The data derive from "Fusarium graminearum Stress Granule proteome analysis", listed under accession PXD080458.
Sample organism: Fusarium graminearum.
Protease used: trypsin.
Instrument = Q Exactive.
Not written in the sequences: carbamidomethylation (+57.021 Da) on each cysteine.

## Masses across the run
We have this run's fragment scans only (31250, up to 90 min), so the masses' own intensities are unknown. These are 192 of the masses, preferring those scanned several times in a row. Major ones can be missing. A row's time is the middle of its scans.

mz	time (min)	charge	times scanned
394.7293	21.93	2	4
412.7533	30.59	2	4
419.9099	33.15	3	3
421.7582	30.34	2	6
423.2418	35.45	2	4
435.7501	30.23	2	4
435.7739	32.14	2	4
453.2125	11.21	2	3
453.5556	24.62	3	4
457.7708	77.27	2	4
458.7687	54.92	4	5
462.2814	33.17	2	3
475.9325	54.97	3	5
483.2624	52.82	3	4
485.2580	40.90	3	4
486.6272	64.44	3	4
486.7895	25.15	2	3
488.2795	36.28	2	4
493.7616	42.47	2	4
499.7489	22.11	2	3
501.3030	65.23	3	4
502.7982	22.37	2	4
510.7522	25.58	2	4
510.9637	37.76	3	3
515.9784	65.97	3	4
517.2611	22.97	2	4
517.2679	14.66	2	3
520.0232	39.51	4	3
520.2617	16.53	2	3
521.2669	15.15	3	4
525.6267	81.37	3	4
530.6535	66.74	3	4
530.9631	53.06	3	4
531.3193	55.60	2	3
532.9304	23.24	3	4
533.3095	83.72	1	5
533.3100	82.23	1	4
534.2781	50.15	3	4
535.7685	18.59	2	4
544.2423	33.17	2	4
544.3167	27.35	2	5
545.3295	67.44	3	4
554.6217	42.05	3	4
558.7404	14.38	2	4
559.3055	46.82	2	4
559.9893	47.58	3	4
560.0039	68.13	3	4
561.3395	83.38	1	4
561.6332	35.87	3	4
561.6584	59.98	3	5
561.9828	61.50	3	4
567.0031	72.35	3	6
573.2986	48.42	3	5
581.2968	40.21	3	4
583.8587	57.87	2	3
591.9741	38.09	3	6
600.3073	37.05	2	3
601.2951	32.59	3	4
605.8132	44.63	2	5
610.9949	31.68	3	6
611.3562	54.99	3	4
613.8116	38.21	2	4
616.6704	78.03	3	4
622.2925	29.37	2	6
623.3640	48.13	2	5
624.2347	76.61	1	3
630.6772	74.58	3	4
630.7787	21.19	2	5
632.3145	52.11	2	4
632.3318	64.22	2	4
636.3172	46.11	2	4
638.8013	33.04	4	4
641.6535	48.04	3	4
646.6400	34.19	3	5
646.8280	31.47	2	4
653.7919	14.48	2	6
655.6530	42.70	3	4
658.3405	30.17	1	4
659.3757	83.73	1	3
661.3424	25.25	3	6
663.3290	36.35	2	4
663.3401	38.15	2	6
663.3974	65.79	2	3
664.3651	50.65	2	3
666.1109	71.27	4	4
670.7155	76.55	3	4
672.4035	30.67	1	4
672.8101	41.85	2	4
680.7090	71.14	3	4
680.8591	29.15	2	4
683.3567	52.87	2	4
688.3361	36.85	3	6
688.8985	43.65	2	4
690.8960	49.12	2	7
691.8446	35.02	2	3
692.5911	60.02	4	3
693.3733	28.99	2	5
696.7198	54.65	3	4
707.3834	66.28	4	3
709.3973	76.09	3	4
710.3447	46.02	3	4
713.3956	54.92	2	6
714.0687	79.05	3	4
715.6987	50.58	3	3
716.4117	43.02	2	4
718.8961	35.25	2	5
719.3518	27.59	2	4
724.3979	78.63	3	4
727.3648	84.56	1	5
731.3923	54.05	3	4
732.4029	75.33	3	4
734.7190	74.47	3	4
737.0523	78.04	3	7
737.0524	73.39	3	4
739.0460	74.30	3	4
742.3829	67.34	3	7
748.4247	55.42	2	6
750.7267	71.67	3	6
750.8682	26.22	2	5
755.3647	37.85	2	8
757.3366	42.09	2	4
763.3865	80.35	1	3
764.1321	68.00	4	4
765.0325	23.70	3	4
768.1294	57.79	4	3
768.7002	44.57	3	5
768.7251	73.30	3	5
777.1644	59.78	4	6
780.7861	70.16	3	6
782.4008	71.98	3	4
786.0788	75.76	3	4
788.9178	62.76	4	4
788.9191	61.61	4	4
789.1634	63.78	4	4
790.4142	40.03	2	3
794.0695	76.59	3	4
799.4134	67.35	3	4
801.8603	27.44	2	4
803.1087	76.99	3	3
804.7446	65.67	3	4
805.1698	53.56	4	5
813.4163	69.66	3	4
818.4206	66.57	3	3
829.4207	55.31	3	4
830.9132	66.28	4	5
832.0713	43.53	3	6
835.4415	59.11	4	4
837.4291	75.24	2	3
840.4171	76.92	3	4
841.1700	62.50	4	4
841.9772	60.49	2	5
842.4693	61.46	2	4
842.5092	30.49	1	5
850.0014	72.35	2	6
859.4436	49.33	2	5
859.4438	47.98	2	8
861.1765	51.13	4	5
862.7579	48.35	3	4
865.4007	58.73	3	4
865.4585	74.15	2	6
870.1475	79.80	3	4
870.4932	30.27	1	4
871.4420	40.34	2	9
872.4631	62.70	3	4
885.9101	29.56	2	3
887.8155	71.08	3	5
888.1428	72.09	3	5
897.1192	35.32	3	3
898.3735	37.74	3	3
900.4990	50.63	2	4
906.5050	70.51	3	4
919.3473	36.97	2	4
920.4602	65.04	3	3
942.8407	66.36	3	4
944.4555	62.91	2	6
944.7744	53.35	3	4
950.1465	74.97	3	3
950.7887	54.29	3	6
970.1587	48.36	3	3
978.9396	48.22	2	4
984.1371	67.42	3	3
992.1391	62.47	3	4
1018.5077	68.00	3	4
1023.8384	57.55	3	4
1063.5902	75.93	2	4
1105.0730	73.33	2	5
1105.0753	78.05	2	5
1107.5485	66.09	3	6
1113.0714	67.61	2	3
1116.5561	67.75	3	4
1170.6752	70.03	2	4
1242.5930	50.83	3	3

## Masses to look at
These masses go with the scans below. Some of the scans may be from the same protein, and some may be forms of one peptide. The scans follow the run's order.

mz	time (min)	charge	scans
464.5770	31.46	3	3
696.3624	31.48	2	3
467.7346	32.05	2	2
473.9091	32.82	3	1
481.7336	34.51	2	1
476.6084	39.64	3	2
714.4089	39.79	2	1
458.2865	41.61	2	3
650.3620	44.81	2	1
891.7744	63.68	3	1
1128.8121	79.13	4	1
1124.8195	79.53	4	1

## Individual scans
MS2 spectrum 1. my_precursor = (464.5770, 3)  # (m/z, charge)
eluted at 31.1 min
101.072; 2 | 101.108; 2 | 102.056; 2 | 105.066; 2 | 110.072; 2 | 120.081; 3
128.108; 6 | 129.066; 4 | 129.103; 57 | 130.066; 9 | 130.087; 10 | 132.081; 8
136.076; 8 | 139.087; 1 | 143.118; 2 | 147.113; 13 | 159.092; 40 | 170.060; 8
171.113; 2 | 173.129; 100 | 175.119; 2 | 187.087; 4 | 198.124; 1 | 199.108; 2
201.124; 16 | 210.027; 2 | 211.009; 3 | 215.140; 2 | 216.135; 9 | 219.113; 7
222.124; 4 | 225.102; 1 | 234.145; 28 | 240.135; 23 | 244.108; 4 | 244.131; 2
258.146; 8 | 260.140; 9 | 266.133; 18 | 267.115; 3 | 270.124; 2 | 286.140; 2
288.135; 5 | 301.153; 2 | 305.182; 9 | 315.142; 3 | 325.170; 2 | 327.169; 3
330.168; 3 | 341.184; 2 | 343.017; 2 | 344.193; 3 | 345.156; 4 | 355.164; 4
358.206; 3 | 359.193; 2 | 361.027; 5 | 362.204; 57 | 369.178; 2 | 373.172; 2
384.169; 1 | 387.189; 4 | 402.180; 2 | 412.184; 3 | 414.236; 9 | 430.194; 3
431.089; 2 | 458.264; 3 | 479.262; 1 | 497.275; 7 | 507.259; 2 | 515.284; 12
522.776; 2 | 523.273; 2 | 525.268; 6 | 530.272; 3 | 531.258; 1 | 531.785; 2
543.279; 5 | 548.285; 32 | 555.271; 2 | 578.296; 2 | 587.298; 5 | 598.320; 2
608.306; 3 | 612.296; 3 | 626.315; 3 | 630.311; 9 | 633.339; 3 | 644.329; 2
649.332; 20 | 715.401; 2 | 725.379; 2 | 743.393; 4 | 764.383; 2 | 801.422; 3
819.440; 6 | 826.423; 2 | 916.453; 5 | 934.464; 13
Leading candidate: SIEKDGLTWGASK, near certain, 99%
Protein: Elongation factor 1-beta (FUG_LOCUS257877, A0A2H3FTD3, Gibberella zeae)
Identified fragments:
m/z 147.11: y1
m/z 234.15: y2
m/z 305.18: y3
m/z 362.20: y4
m/z 548.29: y5
m/z 649.33: y6
m/z 325.17: y6 2+
m/z 819.44: y8
m/z 934.46: y9
m/z 531.79: y10 2+
m/z 201.12: b2
m/z 330.17: b3
m/z 458.26: b4
m/z 630.31: b6
m/z 743.39: b7
m/z 129.10: y1-H2O
m/z 130.09: y1-NH3
m/z 216.14: y2-H2O
m/z 344.19: y4-H2O
m/z 530.27: y5-H2O
m/z 531.26: y5-NH3
m/z 266.13: y5-NH3 2+
m/z 801.42: y8-H2O
m/z 916.45: y9-H2O
m/z 522.78: y10-H2O 2+
m/z 523.27: y10-NH3 2+
m/z 587.30: y11-H2O 2+
m/z 644.33: y12-NH3 2+
m/z 612.30: b6-H2O
m/z 725.38: b7-H2O
m/z 173.13: a2
m/z 715.40: a7
m/z 101.07: internal-GA-CO
m/z 129.07: internal-GA
m/z 143.12: internal-GL-CO
m/z 171.11: internal-GL
m/z 215.14: internal-LT
m/z 240.14: internal-EK-H2O
m/z 244.11: internal-WG
m/z 244.13: internal-KD
m/z 258.15: internal-EK
m/z 260.14: internal-TW-CO
m/z 270.12: internal-TW-H2O
m/z 286.14: internal-DGL
m/z 288.14: internal-TW
m/z 301.15: internal-KDG
m/z 345.16: internal-TWG
m/z 355.16: internal-EKD-H2O
m/z 373.17: internal-EKD
m/z 387.19: internal-DGLT
m/z 402.18: internal-WGAS
m/z 414.24: internal-KDGL
m/z 430.19: internal-EKDG
m/z 101.11: K immonium
m/z 102.06: E immonium
m/z 159.09: W immonium

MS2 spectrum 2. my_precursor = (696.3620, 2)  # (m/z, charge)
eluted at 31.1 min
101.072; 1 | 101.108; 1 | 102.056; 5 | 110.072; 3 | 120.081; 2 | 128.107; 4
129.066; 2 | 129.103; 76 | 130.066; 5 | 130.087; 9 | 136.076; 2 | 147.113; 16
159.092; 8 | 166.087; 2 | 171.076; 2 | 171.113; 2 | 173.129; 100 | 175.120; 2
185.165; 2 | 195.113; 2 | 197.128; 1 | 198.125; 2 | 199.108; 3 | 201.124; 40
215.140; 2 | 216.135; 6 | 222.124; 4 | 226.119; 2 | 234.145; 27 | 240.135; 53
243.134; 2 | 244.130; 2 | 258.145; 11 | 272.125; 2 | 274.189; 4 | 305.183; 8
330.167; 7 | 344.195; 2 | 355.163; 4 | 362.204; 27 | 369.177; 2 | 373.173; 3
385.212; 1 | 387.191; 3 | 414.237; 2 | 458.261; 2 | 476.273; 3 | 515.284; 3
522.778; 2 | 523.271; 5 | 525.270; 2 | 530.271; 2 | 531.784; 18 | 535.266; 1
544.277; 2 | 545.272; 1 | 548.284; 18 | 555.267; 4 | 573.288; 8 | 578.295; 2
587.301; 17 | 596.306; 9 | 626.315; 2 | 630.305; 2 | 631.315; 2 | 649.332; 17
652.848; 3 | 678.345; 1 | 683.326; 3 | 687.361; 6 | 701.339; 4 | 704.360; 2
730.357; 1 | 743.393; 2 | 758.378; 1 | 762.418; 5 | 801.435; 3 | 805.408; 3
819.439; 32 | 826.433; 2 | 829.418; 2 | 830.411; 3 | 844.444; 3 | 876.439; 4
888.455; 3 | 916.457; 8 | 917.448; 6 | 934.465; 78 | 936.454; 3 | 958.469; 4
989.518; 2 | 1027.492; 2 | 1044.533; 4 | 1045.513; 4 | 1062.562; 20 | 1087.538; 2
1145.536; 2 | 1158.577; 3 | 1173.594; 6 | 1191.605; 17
The same neutral mass as scan 1, at another charge and at about the same time. Recurring here: scan 1's y2, y3, y4, y5, y6, y8, y9 and y10 2+.
Leading candidate: SIEKDGLTWGASK, near certain, 99%
Protein: Elongation factor 1-beta (FUG_LOCUS257877, A0A2H3FTD3, Gibberella zeae)
Identified fragments:
m/z 147.11: y1
m/z 234.15: y2
m/z 305.18: y3
m/z 362.20: y4
m/z 548.28: y5
m/z 649.33: y6
m/z 762.42: y7
m/z 819.44: y8
m/z 934.47: y9
m/z 1062.56: y10
m/z 531.78: y10 2+
m/z 1191.61: y11
m/z 596.31: y11 2+
m/z 652.85: y12 2+
m/z 201.12: b2
m/z 330.17: b3
m/z 458.26: b4
m/z 573.29: b5
m/z 630.31: b6
m/z 743.39: b7
m/z 844.44: b8
m/z 1087.54: b10
m/z 544.28: b10 2+
m/z 1158.58: b11
m/z 129.10: y1-H2O
m/z 130.09: y1-NH3
m/z 216.14: y2-H2O
m/z 344.20: y4-H2O
m/z 530.27: y5-H2O
m/z 801.44: y8-H2O
m/z 916.46: y9-H2O
m/z 522.78: y10-H2O 2+
m/z 523.27: y10-NH3 2+
m/z 1173.59: y11-H2O
m/z 587.30: y11-H2O 2+
m/z 826.43: b8-H2O
m/z 535.27: b10-H2O 2+
m/z 173.13: a2
m/z 687.36: precursor-H2O 2+
m/z 101.07: internal-GA-CO
m/z 129.07: internal-GA
m/z 171.11: internal-GL
m/z 197.13: internal-LT-H2O
m/z 215.14: internal-LT
m/z 240.14: internal-EK-H2O
m/z 243.13: internal-IE
m/z 244.13: internal-KD
m/z 258.15: internal-EK
m/z 355.16: internal-EKD-H2O
m/z 373.17: internal-EKD
m/z 387.19: internal-DGLT
m/z 414.24: internal-KDGL
m/z 101.11: K immonium
m/z 102.06: E immonium
m/z 159.09: W immonium

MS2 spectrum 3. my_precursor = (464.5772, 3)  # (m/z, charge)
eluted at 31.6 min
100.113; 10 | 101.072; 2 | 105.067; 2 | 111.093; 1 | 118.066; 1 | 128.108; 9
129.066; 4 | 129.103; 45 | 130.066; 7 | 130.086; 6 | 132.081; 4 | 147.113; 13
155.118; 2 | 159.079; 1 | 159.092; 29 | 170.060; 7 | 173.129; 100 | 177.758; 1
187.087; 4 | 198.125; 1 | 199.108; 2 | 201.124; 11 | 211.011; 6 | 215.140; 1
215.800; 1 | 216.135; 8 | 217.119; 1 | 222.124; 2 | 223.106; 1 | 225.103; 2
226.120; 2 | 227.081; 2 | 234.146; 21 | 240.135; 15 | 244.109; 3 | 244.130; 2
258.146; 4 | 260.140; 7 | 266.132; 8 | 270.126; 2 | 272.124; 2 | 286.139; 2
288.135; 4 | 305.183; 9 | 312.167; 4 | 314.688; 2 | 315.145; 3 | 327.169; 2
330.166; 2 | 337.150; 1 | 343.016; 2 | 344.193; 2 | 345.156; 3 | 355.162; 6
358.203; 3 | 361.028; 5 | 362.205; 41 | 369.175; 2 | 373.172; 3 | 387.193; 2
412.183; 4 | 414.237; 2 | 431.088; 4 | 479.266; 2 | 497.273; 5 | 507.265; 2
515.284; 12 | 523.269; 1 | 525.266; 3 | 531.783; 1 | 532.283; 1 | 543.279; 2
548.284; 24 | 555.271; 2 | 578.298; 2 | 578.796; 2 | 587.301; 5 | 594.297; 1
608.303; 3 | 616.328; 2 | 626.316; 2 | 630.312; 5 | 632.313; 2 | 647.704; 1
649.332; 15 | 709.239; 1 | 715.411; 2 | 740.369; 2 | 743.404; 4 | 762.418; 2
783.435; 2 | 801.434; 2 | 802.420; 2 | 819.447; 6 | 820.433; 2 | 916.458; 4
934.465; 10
Same neutral mass as scan 2, in a different charge state. Shared peaks include that scan's y2, y3, y4, y5, y6, y7, y9 and y10 2+.
Leading candidate: SIEKDGLTWGASK, near certain, 99%
Protein: Elongation factor 1-beta (FUG_LOCUS257877, A0A2H3FTD3, Gibberella zeae)
Identified fragments:
m/z 147.11: y1
m/z 234.15: y2
m/z 305.18: y3
m/z 362.21: y4
m/z 548.28: y5
m/z 649.33: y6
m/z 762.42: y7
m/z 934.47: y9
m/z 531.78: y10 2+
m/z 201.12: b2
m/z 330.17: b3
m/z 630.31: b6
m/z 129.10: y1-H2O
m/z 130.09: y1-NH3
m/z 216.14: y2-H2O
m/z 217.12: y2-NH3
m/z 344.19: y4-H2O
m/z 266.13: y5-NH3 2+
m/z 801.43: y8-H2O
m/z 916.46: y9-H2O
m/z 523.27: y10-NH3 2+
m/z 587.30: y11-H2O 2+
m/z 173.13: a2
m/z 101.07: internal-GA-CO
m/z 129.07: internal-GA
m/z 159.08: internal-AS
m/z 215.14: internal-LT
m/z 240.14: internal-EK-H2O
m/z 244.11: internal-WG
m/z 244.13: internal-KD
m/z 258.15: internal-EK
m/z 260.14: internal-TW-CO
m/z 270.13: internal-TW-H2O
m/z 286.14: internal-DGL
m/z 288.14: internal-TW
m/z 315.15: internal-WGA
m/z 345.16: internal-TWG
m/z 355.16: internal-EKD-H2O
m/z 373.17: internal-EKD
m/z 414.24: internal-KDGL
m/z 159.09: W immonium
m/z 532.28: y10 2+ isotope

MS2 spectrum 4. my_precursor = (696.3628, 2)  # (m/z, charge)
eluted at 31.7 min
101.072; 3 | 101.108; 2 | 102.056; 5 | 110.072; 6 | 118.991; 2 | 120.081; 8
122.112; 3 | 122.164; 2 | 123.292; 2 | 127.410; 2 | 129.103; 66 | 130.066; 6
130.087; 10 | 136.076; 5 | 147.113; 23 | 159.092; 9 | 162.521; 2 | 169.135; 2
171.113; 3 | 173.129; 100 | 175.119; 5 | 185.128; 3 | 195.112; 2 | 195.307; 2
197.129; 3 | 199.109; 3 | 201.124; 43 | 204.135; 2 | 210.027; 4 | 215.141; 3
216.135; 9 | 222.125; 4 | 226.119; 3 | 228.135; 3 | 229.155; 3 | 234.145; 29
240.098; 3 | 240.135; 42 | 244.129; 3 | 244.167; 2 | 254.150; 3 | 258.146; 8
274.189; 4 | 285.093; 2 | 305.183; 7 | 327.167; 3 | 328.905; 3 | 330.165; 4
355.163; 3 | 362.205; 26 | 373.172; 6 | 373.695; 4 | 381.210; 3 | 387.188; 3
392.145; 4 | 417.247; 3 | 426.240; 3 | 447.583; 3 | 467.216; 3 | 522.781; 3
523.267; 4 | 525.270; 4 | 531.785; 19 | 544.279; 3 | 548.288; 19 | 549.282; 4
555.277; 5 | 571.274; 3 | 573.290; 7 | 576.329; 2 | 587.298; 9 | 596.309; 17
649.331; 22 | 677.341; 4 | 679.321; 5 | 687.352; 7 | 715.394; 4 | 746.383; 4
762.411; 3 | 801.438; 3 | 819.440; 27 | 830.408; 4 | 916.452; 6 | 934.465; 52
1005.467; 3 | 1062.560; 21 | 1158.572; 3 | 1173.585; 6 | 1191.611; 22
The same neutral mass as scan 3, at another charge and at about the same time. Shared peaks include scan 3's y2, y3, y4, y5, y6, y7, y9 and y10 2+.
Leading candidate: SIEKDGLTWGASK, near certain, 99%
Protein: Elongation factor 1-beta (FUG_LOCUS257877, A0A2H3FTD3, Gibberella zeae)
Identified fragments:
m/z 147.11: y1
m/z 234.15: y2
m/z 305.18: y3
m/z 362.21: y4
m/z 548.29: y5
m/z 649.33: y6
m/z 762.41: y7
m/z 819.44: y8
m/z 934.47: y9
m/z 1062.56: y10
m/z 531.79: y10 2+
m/z 1191.61: y11
m/z 596.31: y11 2+
m/z 201.12: b2
m/z 330.17: b3
m/z 573.29: b5
m/z 544.28: b10 2+
m/z 1158.57: b11
m/z 129.10: y1-H2O
m/z 130.09: y1-NH3
m/z 216.14: y2-H2O
m/z 916.45: y9-H2O
m/z 522.78: y10-H2O 2+
m/z 523.27: y10-NH3 2+
m/z 1173.59: y11-H2O
m/z 587.30: y11-H2O 2+
m/z 555.28: b5-H2O
m/z 173.13: a2
m/z 687.35: precursor-H2O 2+
m/z 171.11: internal-GL
m/z 197.13: internal-LT-H2O
m/z 215.14: internal-LT
m/z 240.14: internal-EK-H2O
m/z 244.13: internal-KD
m/z 258.15: internal-EK
m/z 355.16: internal-EKD-H2O
m/z 373.17: internal-EKD
m/z 387.19: internal-DGLT
m/z 101.11: K immonium
m/z 102.06: E immonium
m/z 159.09: W immonium

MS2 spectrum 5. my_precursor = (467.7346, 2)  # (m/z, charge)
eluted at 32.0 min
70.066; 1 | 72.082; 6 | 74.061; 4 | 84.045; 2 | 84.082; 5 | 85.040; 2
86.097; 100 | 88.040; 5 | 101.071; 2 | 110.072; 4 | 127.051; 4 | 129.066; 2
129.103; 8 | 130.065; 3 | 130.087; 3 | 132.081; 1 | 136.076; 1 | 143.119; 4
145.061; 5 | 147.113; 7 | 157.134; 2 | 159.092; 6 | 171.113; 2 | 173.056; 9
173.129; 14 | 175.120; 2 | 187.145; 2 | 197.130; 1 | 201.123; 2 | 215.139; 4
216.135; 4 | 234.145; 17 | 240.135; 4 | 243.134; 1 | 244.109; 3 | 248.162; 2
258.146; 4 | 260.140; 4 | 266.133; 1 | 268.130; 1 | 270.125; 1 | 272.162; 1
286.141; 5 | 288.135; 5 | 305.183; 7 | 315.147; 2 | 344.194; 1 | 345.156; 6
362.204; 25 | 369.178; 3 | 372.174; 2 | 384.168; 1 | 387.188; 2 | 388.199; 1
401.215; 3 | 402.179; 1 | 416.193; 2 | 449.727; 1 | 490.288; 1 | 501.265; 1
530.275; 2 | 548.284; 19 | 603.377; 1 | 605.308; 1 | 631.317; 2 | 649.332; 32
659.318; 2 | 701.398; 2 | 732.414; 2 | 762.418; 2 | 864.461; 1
Relative to scan 1, the neutral mass is about 457.25 Da lighter. Recurring here: scan 1's y1, y2, y3, y4, y5 and y6. Moved by the same mass: scan 1's b6 to 173.06 (b2 here), b7 to 286.14 (b3 here).
Leading candidate: DGLTWGASK, near certain, 99%
Protein: Elongation factor 1-beta (FUG_LOCUS257877, A0A2H3FTD3, Gibberella zeae)
Identified fragments:
m/z 147.11: y1
m/z 234.15: y2
m/z 305.18: y3
m/z 362.20: y4
m/z 548.28: y5
m/z 649.33: y6
m/z 762.42: y7
m/z 173.06: b2
m/z 286.14: b3
m/z 387.19: b4
m/z 129.10: y1-H2O
m/z 130.09: y1-NH3
m/z 216.14: y2-H2O
m/z 344.19: y4-H2O
m/z 530.28: y5-H2O
m/z 266.13: y5-NH3 2+
m/z 631.32: y6-H2O
m/z 401.22: y8-H2O 2+
m/z 268.13: b3-H2O
m/z 369.18: b4-H2O
m/z 88.04: a1
m/z 145.06: a2
m/z 258.15: a3
m/z 101.07: internal-GA-CO
m/z 129.07: internal-GA
m/z 143.12: internal-GL-CO
m/z 171.11: internal-GL
m/z 187.15: internal-LT-CO
m/z 197.13: internal-LT-H2O
m/z 215.14: internal-LT
m/z 244.11: internal-WG
m/z 260.14: internal-TW-CO
m/z 270.13: internal-TW-H2O
m/z 272.16: internal-GLT
m/z 288.14: internal-TW
m/z 315.15: internal-WGA
m/z 345.16: internal-TWG
m/z 402.18: internal-WGAS
m/z 416.19: internal-TWGA
m/z 74.06: T immonium
m/z 84.08: K-NH3 immonium
m/z 86.10: L/I immonium
m/z 159.09: W immonium

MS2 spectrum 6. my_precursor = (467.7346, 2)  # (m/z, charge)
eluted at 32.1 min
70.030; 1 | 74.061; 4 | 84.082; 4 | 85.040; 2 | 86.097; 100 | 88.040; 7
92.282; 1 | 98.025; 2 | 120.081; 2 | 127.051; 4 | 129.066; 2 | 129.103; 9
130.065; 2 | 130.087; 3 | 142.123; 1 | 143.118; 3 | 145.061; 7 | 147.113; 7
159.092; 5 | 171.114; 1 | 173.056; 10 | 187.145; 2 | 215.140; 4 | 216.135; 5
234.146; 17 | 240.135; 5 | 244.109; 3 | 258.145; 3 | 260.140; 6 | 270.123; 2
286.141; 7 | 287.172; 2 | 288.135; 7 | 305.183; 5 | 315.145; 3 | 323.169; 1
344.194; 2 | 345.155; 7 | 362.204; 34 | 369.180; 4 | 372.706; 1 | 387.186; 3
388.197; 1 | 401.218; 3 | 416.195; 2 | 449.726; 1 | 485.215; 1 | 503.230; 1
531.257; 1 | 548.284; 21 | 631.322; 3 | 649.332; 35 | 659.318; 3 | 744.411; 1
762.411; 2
Same precursor as scan 5 and at about the same time. The peaks in common include that scan's b4, y1, y2, y3, y4, y5, y6 and y7.
Leading candidate: DGLTWGASK, near certain, 99%
Protein: Elongation factor 1-beta (FUG_LOCUS257877, A0A2H3FTD3, Gibberella zeae)
Identified fragments:
m/z 147.11: y1
m/z 234.15: y2
m/z 305.18: y3
m/z 362.20: y4
m/z 548.28: y5
m/z 649.33: y6
m/z 762.41: y7
m/z 173.06: b2
m/z 286.14: b3
m/z 387.19: b4
m/z 129.10: y1-H2O
m/z 130.09: y1-NH3
m/z 216.14: y2-H2O
m/z 287.17: y3-H2O
m/z 344.19: y4-H2O
m/z 531.26: y5-NH3
m/z 631.32: y6-H2O
m/z 744.41: y7-H2O
m/z 372.71: y7-H2O 2+
m/z 401.22: y8-H2O 2+
m/z 369.18: b4-H2O
m/z 88.04: a1
m/z 145.06: a2
m/z 258.15: a3
m/z 129.07: internal-GA
m/z 143.12: internal-GL-CO
m/z 171.11: internal-GL
m/z 187.15: internal-LT-CO
m/z 215.14: internal-LT
m/z 244.11: internal-WG
m/z 260.14: internal-TW-CO
m/z 270.12: internal-TW-H2O
m/z 288.14: internal-TW
m/z 315.15: internal-WGA
m/z 345.16: internal-TWG
m/z 416.20: internal-TWGA
m/z 74.06: T immonium
m/z 84.08: K-NH3 immonium
m/z 86.10: L/I immonium
m/z 159.09: W immonium

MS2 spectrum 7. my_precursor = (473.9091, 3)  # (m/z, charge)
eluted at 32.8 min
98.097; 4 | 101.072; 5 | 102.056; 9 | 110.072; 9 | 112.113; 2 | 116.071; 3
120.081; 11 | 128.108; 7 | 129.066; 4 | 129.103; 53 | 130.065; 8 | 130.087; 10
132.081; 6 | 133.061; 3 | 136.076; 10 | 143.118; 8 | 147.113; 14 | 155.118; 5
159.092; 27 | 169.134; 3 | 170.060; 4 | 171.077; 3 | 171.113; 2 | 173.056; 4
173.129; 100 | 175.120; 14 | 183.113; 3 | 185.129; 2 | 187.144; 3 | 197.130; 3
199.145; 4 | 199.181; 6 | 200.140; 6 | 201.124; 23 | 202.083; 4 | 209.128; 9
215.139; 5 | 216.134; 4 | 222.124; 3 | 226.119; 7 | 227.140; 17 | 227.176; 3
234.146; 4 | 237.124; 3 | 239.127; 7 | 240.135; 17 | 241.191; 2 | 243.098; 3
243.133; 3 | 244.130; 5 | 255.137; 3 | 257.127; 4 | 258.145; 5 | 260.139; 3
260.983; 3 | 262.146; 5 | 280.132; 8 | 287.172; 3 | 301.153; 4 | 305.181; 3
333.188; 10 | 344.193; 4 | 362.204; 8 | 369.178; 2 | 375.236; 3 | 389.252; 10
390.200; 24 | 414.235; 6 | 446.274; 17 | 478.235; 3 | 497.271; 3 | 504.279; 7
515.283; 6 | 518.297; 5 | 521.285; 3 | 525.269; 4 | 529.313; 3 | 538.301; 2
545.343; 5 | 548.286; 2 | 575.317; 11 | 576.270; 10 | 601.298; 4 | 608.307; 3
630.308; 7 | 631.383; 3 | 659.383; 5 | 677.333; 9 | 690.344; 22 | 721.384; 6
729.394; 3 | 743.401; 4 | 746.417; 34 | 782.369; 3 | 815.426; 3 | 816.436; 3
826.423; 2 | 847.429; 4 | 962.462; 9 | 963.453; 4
Relative to scan 4, this peptide measures about 27.99 Da heavier. Shared peaks include that scan's b2, y1, y2, y3, y4 and y5. Moved by the same mass: scan 4's y6 to 677.33, y8 to 847.43, y9 to 962.46.
Leading candidate: SIEKDGLT(fo)WGASK, likely, 75% or SIEKDGLTWGAS(fo)K, long shot, 10%
Protein: Elongation factor 1-beta (FUG_LOCUS257877, A0A2H3FTD3, Gibberella zeae)
Identified fragments under the best match:
m/z 147.11: y1
m/z 234.15: y2
m/z 305.18: y3
m/z 362.20: y4
m/z 548.29: y5
m/z 677.33: y6
m/z 847.43: y8
m/z 962.46: y9
m/z 201.12: b2
m/z 630.31: b6
m/z 743.40: b7
m/z 129.10: y1-H2O
m/z 130.09: y1-NH3
m/z 216.13: y2-H2O
m/z 287.17: y3-H2O
m/z 344.19: y4-H2O
m/z 601.30: y11-H2O 2+
m/z 183.11: b2-H2O
m/z 173.13: a2
m/z 301.15: internal-KDG
m/z 414.24: internal-KDGL
m/z 102.06: E immonium
m/z 159.09: W immonium

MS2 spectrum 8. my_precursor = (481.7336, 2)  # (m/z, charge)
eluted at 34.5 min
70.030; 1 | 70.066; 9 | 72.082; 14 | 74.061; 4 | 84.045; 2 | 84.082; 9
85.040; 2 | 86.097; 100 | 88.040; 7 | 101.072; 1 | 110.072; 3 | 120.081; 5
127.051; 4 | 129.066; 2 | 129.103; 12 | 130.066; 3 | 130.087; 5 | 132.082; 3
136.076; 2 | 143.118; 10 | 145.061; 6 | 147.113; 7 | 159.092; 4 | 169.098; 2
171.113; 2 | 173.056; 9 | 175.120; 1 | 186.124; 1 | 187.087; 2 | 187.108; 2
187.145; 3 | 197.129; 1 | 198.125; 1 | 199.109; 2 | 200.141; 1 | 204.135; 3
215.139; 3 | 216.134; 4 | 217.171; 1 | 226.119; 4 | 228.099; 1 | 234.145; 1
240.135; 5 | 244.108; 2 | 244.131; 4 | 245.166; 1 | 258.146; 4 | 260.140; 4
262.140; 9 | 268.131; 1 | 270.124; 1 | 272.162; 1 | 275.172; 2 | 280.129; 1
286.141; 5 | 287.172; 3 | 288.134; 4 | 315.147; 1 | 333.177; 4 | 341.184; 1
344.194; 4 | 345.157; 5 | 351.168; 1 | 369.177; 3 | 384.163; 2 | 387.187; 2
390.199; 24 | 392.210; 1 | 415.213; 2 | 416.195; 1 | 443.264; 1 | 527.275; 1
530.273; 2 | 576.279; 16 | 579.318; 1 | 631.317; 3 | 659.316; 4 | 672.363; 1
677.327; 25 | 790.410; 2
Compared with scan 5, this peptide measures about 28.00 Da heavier. Recurring here: that scan's b2, b3, b4 and y1. Shifted by that mass: that scan's y2 to 262.14, y3 to 333.18, y4 to 390.20, y5 to 576.28, y6 to 677.33.
Leading candidate: DGLTWGAS(fo)K, very likely, 90%
Protein: Elongation factor 1-beta (FUG_LOCUS257877, A0A2H3FTD3, Gibberella zeae)
Identified fragments:
m/z 147.11: y1
m/z 262.14: y2
m/z 333.18: y3
m/z 390.20: y4
m/z 576.28: y5
m/z 677.33: y6
m/z 790.41: y7
m/z 173.06: b2
m/z 286.14: b3
m/z 387.19: b4
m/z 129.10: y1-H2O
m/z 130.09: y1-NH3
m/z 244.13: y2-H2O
m/z 187.09: y4-NH3 2+
m/z 280.13: y5-NH3 2+
m/z 659.32: y6-H2O
m/z 415.21: y8-H2O 2+
m/z 268.13: b3-H2O
m/z 369.18: b4-H2O
m/z 88.04: a1
m/z 145.06: a2
m/z 258.15: a3
m/z 101.07: internal-GA-CO
m/z 129.07: internal-GA
m/z 143.12: internal-GL-CO
m/z 171.11: internal-GL
m/z 187.15: internal-LT-CO
m/z 197.13: internal-LT-H2O
m/z 215.14: internal-LT
m/z 244.11: internal-WG
m/z 260.14: internal-TW-CO
m/z 270.12: internal-TW-H2O
m/z 272.16: internal-GLT
m/z 288.13: internal-TW
m/z 315.15: internal-WGA
m/z 345.16: internal-TWG
m/z 416.20: internal-TWGA
m/z 74.06: T immonium
m/z 84.08: K-NH3 immonium
m/z 86.10: L/I immonium
m/z 159.09: W immonium

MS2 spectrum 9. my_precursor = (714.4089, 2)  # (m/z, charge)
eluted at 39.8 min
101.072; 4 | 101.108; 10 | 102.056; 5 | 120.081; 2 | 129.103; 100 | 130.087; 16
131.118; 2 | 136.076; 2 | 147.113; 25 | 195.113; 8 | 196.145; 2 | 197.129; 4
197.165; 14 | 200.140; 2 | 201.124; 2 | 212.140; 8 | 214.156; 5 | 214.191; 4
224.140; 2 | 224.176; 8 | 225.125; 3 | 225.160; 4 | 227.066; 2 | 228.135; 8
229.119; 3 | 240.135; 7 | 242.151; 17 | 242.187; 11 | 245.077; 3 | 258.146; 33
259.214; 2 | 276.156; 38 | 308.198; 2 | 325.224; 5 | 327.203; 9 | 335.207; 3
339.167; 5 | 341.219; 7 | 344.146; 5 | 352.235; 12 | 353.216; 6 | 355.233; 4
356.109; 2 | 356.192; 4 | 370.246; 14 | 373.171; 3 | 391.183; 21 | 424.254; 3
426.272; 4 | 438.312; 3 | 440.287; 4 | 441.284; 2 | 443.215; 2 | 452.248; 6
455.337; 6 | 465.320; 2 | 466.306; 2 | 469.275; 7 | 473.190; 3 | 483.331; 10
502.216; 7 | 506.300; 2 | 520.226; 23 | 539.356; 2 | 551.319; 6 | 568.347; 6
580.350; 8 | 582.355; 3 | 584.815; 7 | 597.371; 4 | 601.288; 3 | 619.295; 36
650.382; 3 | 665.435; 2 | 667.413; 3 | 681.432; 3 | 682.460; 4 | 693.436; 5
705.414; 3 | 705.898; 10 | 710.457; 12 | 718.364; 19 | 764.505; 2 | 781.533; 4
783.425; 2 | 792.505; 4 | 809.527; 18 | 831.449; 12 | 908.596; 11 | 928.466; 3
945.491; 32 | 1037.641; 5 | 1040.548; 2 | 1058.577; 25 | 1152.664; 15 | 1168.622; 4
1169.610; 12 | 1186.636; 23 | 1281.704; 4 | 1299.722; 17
Leading candidate: KLQINLVVEDEK, near certain, 99%
Protein: Elongation factor 1-beta (FUG_LOCUS257877, A0A2H3FTD3, Gibberella zeae)
Identified fragments:
m/z 147.11: y1
m/z 276.16: y2
m/z 391.18: y3
m/z 520.23: y4
m/z 619.30: y5
m/z 718.36: y6
m/z 831.45: y7
m/z 945.49: y8
m/z 1058.58: y9
m/z 1186.64: y10
m/z 1299.72: y11
m/z 242.19: b2
m/z 370.25: b3
m/z 483.33: b4
m/z 597.37: b5
m/z 710.46: b6
m/z 809.53: b7
m/z 908.60: b8
m/z 1037.64: b9
m/z 1152.66: b10
m/z 1281.70: b11
m/z 129.10: y1-H2O
m/z 130.09: y1-NH3
m/z 258.15: y2-H2O
m/z 373.17: y3-H2O
m/z 502.22: y4-H2O
m/z 601.29: y5-H2O
m/z 928.47: y8-NH3
m/z 1168.62: y10-H2O
m/z 1169.61: y10-NH3
m/z 584.82: y10-H2O 2+
m/z 224.18: b2-H2O
m/z 225.16: b2-NH3
m/z 352.24: b3-H2O
m/z 353.22: b3-NH3
m/z 465.32: b4-H2O
m/z 466.31: b4-NH3
m/z 580.35: b5-NH3
m/z 693.44: b6-NH3
m/z 792.51: b7-NH3
m/z 101.11: a1
m/z 214.19: a2
m/z 455.34: a4
m/z 682.46: a6
m/z 781.53: a7
m/z 705.90: precursor-NH3 2+
m/z 200.14: internal-IN-CO
m/z 201.12: internal-VE-CO
m/z 214.16: internal-LQ-CO
m/z 227.07: internal-ED-H2O
m/z 228.14: internal-IN
m/z 229.12: internal-VE
m/z 242.15: internal-LQ
m/z 245.08: internal-ED
m/z 327.20: internal-NLV
m/z 341.22: internal-INL
m/z 344.15: internal-VED
m/z 355.23: internal-LQI
m/z 356.19: internal-QIN
m/z 426.27: internal-NLVV
m/z 440.29: internal-INLV
m/z 443.22: internal-VVED
m/z 469.28: internal-LQIN
m/z 473.19: internal-VEDE
m/z 101.07: Q immonium
m/z 102.06: E immonium

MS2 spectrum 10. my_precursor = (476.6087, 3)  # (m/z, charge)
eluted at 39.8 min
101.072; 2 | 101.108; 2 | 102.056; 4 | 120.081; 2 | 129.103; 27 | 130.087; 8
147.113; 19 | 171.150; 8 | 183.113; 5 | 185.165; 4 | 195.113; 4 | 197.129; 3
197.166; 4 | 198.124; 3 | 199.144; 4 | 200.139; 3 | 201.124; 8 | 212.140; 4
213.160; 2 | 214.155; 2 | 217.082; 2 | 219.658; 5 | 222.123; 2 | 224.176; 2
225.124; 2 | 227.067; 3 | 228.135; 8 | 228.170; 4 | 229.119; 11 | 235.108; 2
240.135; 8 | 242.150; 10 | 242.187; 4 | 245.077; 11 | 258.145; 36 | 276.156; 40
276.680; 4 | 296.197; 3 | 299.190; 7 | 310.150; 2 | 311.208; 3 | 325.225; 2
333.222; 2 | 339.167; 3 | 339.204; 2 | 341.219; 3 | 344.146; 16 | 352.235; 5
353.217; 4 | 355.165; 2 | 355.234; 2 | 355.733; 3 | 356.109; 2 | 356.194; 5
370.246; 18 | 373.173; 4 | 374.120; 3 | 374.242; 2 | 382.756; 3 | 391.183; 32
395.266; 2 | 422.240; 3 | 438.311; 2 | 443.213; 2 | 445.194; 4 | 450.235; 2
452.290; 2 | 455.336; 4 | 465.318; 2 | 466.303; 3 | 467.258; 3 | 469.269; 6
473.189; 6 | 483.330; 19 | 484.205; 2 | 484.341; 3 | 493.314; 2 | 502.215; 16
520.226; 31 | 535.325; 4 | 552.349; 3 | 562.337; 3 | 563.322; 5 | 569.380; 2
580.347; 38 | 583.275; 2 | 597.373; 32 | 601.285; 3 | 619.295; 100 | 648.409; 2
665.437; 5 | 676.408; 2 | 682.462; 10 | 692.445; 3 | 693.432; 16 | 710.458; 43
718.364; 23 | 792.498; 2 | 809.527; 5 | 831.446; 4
Same neutral mass as scan 9, at another charge and at about the same time. The peaks in common include that scan's b7, y1, y2, y3, y4, y5, y6 and y7.
Leading candidate: KLQINLVVEDEK, near certain, 99%
Protein: Elongation factor 1-beta (FUG_LOCUS257877, A0A2H3FTD3, Gibberella zeae)
Identified fragments:
m/z 147.11: y1
m/z 276.16: y2
m/z 391.18: y3
m/z 520.23: y4
m/z 619.30: y5
m/z 310.15: y5 2+
m/z 718.36: y6
m/z 831.45: y7
m/z 242.19: b2
m/z 370.25: b3
m/z 483.33: b4
m/z 597.37: b5
m/z 299.19: b5 2+
m/z 710.46: b6
m/z 355.73: b6 2+
m/z 809.53: b7
m/z 129.10: y1-H2O
m/z 130.09: y1-NH3
m/z 258.15: y2-H2O
m/z 373.17: y3-H2O
m/z 502.22: y4-H2O
m/z 601.29: y5-H2O
m/z 224.18: b2-H2O
m/z 352.24: b3-H2O
m/z 353.22: b3-NH3
m/z 465.32: b4-H2O
m/z 466.30: b4-NH3
m/z 580.35: b5-NH3
m/z 692.45: b6-H2O
m/z 693.43: b6-NH3
m/z 792.50: b7-NH3
m/z 101.11: a1
m/z 455.34: a4
m/z 569.38: a5
m/z 682.46: a6
m/z 171.15: internal-VV-CO
m/z 185.17: internal-LV-CO
m/z 199.14: internal-VV
m/z 200.14: internal-IN-CO
m/z 201.12: internal-VE-CO
m/z 213.16: internal-LV
m/z 214.16: internal-LQ-CO
m/z 217.08: internal-ED-CO
m/z 227.07: internal-ED-H2O
m/z 228.14: internal-IN
m/z 229.12: internal-VE
m/z 242.15: internal-LQ
m/z 245.08: internal-ED
m/z 341.22: internal-INL
m/z 344.15: internal-VED
m/z 355.23: internal-LQI
m/z 356.11: internal-EDE-H2O
m/z 356.19: internal-QIN
m/z 374.12: internal-EDE
m/z 443.21: internal-VVED
m/z 473.19: internal-VEDE
m/z 101.07: Q immonium
m/z 102.06: E immonium

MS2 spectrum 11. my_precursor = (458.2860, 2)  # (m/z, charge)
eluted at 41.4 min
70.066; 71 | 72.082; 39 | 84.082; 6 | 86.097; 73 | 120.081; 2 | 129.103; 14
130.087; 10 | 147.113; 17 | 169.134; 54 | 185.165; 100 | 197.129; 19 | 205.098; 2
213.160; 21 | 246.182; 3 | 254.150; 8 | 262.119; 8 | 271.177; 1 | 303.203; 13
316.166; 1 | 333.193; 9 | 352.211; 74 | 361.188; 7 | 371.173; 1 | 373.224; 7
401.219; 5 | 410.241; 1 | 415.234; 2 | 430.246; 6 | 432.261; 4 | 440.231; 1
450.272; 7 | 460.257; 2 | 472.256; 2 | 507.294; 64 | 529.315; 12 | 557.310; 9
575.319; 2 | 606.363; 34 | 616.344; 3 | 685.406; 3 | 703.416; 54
Leading candidate: LVPVGFGVK, near certain, 99%
Protein: Elongation factor 1-beta (FUG_LOCUS257877, A0A2H3FTD3, Gibberella zeae)
Identified fragments:
m/z 147.11: y1
m/z 246.18: y2
m/z 303.20: y3
m/z 450.27: y4
m/z 507.29: y5
m/z 254.15: y5 2+
m/z 606.36: y6
m/z 703.42: y7
m/z 352.21: y7 2+
m/z 213.16: b2
m/z 129.10: y1-H2O
m/z 130.09: y1-NH3
m/z 432.26: y4-H2O
m/z 185.17: a2
m/z 169.13: internal-VP-CO
m/z 197.13: internal-VP
m/z 205.10: internal-GF
m/z 262.12: internal-GFG
m/z 361.19: internal-VGFG
m/z 401.22: internal-PVGF
m/z 557.31: internal-PVGFGV
m/z 70.07: P immonium
m/z 72.08: V immonium
m/z 84.08: K-NH3 immonium
m/z 86.10: L/I immonium
m/z 120.08: F immonium

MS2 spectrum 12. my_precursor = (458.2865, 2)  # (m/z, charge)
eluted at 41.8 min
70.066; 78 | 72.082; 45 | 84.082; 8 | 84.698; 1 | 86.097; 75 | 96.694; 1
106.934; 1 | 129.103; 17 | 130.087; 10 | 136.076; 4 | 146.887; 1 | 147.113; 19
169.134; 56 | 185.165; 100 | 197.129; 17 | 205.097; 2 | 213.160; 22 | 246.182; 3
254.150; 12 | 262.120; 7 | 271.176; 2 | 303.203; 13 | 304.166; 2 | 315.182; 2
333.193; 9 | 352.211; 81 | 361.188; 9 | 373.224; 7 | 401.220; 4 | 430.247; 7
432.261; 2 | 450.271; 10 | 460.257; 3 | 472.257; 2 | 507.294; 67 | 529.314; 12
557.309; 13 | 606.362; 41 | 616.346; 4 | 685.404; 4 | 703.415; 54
The same precursor as scan 11 and at about the same time. Shared peaks include scan 11's y2, y3, y4, y5, y5 2+, y6, y7 and y7 2+.
Leading candidate: LVPVGFGVK, near certain, 99%
Protein: Elongation factor 1-beta (FUG_LOCUS257877, A0A2H3FTD3, Gibberella zeae)
Identified fragments:
m/z 147.11: y1
m/z 246.18: y2
m/z 303.20: y3
m/z 450.27: y4
m/z 507.29: y5
m/z 254.15: y5 2+
m/z 606.36: y6
m/z 703.42: y7
m/z 352.21: y7 2+
m/z 213.16: b2
m/z 129.10: y1-H2O
m/z 130.09: y1-NH3
m/z 432.26: y4-H2O
m/z 185.17: a2
m/z 169.13: internal-VP-CO
m/z 197.13: internal-VP
m/z 205.10: internal-GF
m/z 262.12: internal-GFG
m/z 304.17: internal-VGF
m/z 361.19: internal-VGFG
m/z 401.22: internal-PVGF
m/z 557.31: internal-PVGFGV
m/z 70.07: P immonium
m/z 72.08: V immonium
m/z 84.08: K-NH3 immonium
m/z 86.10: L/I immonium

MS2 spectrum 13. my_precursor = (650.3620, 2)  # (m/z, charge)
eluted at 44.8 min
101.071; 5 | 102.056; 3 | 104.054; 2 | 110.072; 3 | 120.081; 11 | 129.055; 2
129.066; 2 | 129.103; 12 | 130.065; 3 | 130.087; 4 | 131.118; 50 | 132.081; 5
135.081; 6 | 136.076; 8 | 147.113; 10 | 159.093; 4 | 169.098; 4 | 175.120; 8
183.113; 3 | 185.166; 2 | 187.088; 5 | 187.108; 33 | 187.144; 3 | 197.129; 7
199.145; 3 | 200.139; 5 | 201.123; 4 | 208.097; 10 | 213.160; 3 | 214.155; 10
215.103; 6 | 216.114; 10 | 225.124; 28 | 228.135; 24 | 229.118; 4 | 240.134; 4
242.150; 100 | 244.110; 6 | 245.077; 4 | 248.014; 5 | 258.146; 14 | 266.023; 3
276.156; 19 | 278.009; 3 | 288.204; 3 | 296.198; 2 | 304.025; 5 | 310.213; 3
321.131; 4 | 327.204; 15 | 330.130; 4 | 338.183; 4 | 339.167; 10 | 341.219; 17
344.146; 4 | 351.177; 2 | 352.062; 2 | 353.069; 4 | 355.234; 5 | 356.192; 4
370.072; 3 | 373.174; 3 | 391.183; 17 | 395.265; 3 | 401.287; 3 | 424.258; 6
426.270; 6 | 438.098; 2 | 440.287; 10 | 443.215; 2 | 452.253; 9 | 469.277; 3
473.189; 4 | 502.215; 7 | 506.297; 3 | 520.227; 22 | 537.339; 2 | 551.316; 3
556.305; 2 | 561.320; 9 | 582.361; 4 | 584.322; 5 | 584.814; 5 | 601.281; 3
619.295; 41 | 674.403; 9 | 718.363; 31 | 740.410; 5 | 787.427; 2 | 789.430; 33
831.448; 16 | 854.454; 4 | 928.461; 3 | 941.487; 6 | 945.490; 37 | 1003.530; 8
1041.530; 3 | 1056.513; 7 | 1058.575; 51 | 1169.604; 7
Compared with scan 9, this peptide measures about 128.09 Da lighter. The peaks in common include that scan's y2, y3, y4, y5, y6, y7, y8 and y9. Moved by the same mass: scan 9's b3 to 242.15 (b2 here), b4 to 355.23 (b3 here), b5 to 469.28 (b4 here), b6 to 582.36 (b5 here).
Leading candidate: LQINLVVEDEK, near certain, 99%
Protein: Elongation factor 1-beta (FUG_LOCUS257877, A0A2H3FTD3, Gibberella zeae)
Identified fragments:
m/z 147.11: y1
m/z 276.16: y2
m/z 391.18: y3
m/z 520.23: y4
m/z 619.30: y5
m/z 718.36: y6
m/z 831.45: y7
m/z 945.49: y8
m/z 1058.58: y9
m/z 242.15: b2
m/z 355.23: b3
m/z 469.28: b4
m/z 582.36: b5
m/z 129.10: y1-H2O
m/z 130.09: y1-NH3
m/z 258.15: y2-H2O
m/z 373.17: y3-H2O
m/z 502.22: y4-H2O
m/z 601.28: y5-H2O
m/z 928.46: y8-NH3
m/z 1169.60: y10-NH3
m/z 584.81: y10-H2O 2+
m/z 225.12: b2-NH3
m/z 452.25: b4-NH3
m/z 214.16: a2
m/z 185.17: internal-LV-CO
m/z 199.15: internal-VV
m/z 200.14: internal-IN-CO
m/z 201.12: internal-VE-CO
m/z 213.16: internal-LV
m/z 228.14: internal-IN
m/z 229.12: internal-VE
m/z 245.08: internal-ED
m/z 327.20: internal-NLV
m/z 341.22: internal-INL
m/z 344.15: internal-VED
m/z 356.19: internal-QIN
m/z 426.27: internal-NLVV
m/z 440.29: internal-INLV
m/z 443.22: internal-VVED
m/z 473.19: internal-VEDE
m/z 101.07: Q immonium
m/z 102.06: E immonium

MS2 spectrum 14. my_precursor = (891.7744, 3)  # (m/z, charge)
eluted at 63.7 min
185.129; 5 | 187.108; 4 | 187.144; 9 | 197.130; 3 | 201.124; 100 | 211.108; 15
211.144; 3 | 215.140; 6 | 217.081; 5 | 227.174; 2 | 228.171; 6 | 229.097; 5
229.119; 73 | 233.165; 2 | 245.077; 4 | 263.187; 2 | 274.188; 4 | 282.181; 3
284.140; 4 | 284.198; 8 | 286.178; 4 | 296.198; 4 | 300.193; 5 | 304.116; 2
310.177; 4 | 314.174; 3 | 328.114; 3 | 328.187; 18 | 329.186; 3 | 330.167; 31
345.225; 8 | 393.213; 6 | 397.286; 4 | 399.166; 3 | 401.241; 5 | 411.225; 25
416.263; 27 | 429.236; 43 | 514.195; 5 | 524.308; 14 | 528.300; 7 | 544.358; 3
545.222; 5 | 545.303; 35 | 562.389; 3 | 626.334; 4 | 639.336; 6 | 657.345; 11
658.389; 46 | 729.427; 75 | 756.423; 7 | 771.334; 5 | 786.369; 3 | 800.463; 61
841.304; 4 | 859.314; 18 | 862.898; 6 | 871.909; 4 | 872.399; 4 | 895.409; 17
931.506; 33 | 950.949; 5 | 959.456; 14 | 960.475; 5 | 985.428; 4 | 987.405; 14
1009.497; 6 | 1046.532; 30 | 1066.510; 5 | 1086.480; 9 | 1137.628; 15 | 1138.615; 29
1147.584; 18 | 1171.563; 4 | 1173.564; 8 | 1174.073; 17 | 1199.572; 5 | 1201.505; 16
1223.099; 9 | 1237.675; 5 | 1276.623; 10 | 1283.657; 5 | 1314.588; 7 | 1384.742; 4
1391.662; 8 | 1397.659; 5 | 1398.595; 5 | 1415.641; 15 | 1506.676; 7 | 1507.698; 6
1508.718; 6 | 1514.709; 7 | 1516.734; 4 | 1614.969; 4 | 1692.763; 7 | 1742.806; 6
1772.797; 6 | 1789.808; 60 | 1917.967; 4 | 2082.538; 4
Leading candidate: (ac)-SVVTLDVKPWDDETDMAALEAAVR, very likely, 90%
Protein: Elongation factor 1-beta (FUG_LOCUS257877, A0A2H3FTD3, Gibberella zeae)
Identified fragments:
m/z 274.19: y2
m/z 345.23: y3
m/z 416.26: y4
m/z 545.30: y5
m/z 658.39: y6
m/z 729.43: y7
m/z 800.46: y8
m/z 931.51: y9
m/z 1046.53: y10
m/z 1147.58: y11
m/z 1276.62: y12
m/z 1391.66: y13
m/z 1506.68: y14
m/z 1692.76: y15
m/z 1789.81: y16
m/z 895.41: y16 2+
m/z 959.46: y17 2+
m/z 1066.51: y19 2+
m/z 1173.56: y21 2+
m/z 1223.10: y22 2+
m/z 229.12: b2
m/z 328.19: b3
m/z 429.24: b4
m/z 657.35: b6
m/z 756.42: b7
m/z 1742.81: b15
m/z 871.91: b15 2+
m/z 1772.80: y16-NH3
m/z 950.95: y17-NH3 2+
m/z 211.11: b2-H2O
m/z 310.18: b3-H2O
m/z 411.23: b4-H2O
m/z 524.31: b5-H2O
m/z 639.34: b6-H2O
m/z 1508.72: b13-H2O
m/z 862.90: b15-H2O 2+
m/z 201.12: a2
m/z 300.19: a3
m/z 401.24: a4
m/z 185.13: internal-AL
m/z 187.14: internal-TL-CO
m/z 197.13: internal-TL-H2O
m/z 215.14: internal-TL
m/z 217.08: internal-TD
m/z 228.17: internal-VK
m/z 245.08: internal-DE
m/z 284.14: internal-PW
m/z 314.17: internal-ALE
m/z 330.17: internal-TLD
m/z 399.17: internal-PWD
m/z 514.20: internal-PWDD
m/z 1174.07: y21 2+ isotope

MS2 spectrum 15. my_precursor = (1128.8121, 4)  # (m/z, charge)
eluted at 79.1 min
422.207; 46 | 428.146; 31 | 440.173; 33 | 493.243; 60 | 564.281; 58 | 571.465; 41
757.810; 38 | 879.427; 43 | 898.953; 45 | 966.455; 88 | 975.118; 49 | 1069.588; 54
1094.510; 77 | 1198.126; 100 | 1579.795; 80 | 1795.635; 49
Leading candidate: KLQINLVVEDEKISVADLEEEIQEFEDYVQSTDVAAM(ox)QK, toss-up, 60%
Protein: Elongation factor 1-beta (FUG_LOCUS257877, A0A2H3FTD3, Gibberella zeae), if the peptide is right
Identified fragments:
m/z 422.21: y3
m/z 493.24: y4
m/z 564.28: y5
m/z 879.43: y8
m/z 966.46: y9
m/z 1094.51: y10
m/z 1198.13: b21 2+

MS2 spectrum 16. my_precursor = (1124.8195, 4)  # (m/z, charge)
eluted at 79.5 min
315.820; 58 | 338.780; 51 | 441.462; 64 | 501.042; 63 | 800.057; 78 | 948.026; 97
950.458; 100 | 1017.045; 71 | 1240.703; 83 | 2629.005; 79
Leading candidate: KLQINLVVEDEKISVADLEEEIQEFEDYVQSTDVAAMQK, toss-up, 60%
Protein: Elongation factor 1-beta (FUG_LOCUS257877, A0A2H3FTD3, Gibberella zeae), if the peptide is right
Identified fragments:
m/z 950.46: y9
m/z 948.03: b17 2+

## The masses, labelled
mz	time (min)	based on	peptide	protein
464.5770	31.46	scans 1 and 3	SIEKDGLTWGASK	Elongation factor 1-beta (A0A2H3FTD3)
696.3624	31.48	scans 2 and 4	SIEKDGLTWGASK	Elongation factor 1-beta (A0A2H3FTD3)
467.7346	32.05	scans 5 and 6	DGLTWGASK	Elongation factor 1-beta (A0A2H3FTD3)
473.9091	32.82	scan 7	SIEKDGLT(fo)WGASK (site uncertain)	Elongation factor 1-beta (A0A2H3FTD3)
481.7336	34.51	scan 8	DGLTWGAS(fo)K	Elongation factor 1-beta (A0A2H3FTD3)
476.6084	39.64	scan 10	KLQINLVVEDEK	Elongation factor 1-beta (A0A2H3FTD3)
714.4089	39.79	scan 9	KLQINLVVEDEK	Elongation factor 1-beta (A0A2H3FTD3)
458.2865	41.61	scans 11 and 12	LVPVGFGVK	Elongation factor 1-beta (A0A2H3FTD3)
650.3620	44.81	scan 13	LQINLVVEDEK	Elongation factor 1-beta (A0A2H3FTD3)
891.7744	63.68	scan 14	(ac)-SVVTLDVKPWDDETDMAALEAAVR	Elongation factor 1-beta (A0A2H3FTD3)
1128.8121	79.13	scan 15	KLQINLVVEDEKISVADLEEEIQEFEDYVQSTDVAAM(ox)QK (uncertain)	Elongation factor 1-beta (A0A2H3FTD3), if the peptide is right
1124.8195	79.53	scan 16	KLQINLVVEDEKISVADLEEEIQEFEDYVQSTDVAAMQK (uncertain)	Elongation factor 1-beta (A0A2H3FTD3), if the peptide is right

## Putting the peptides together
- Scans 1, 2, 3, 4, 5, 6, 7, 8, 9, 10, 11, 12, 13 and 14: 6 peptides of Elongation factor 1-beta (FUG_LOCUS257877, A0A2H3FTD3, Gibberella zeae). These scans cover residues 149-206 of its 234 residues. Scans 15 and 16 may belong here too.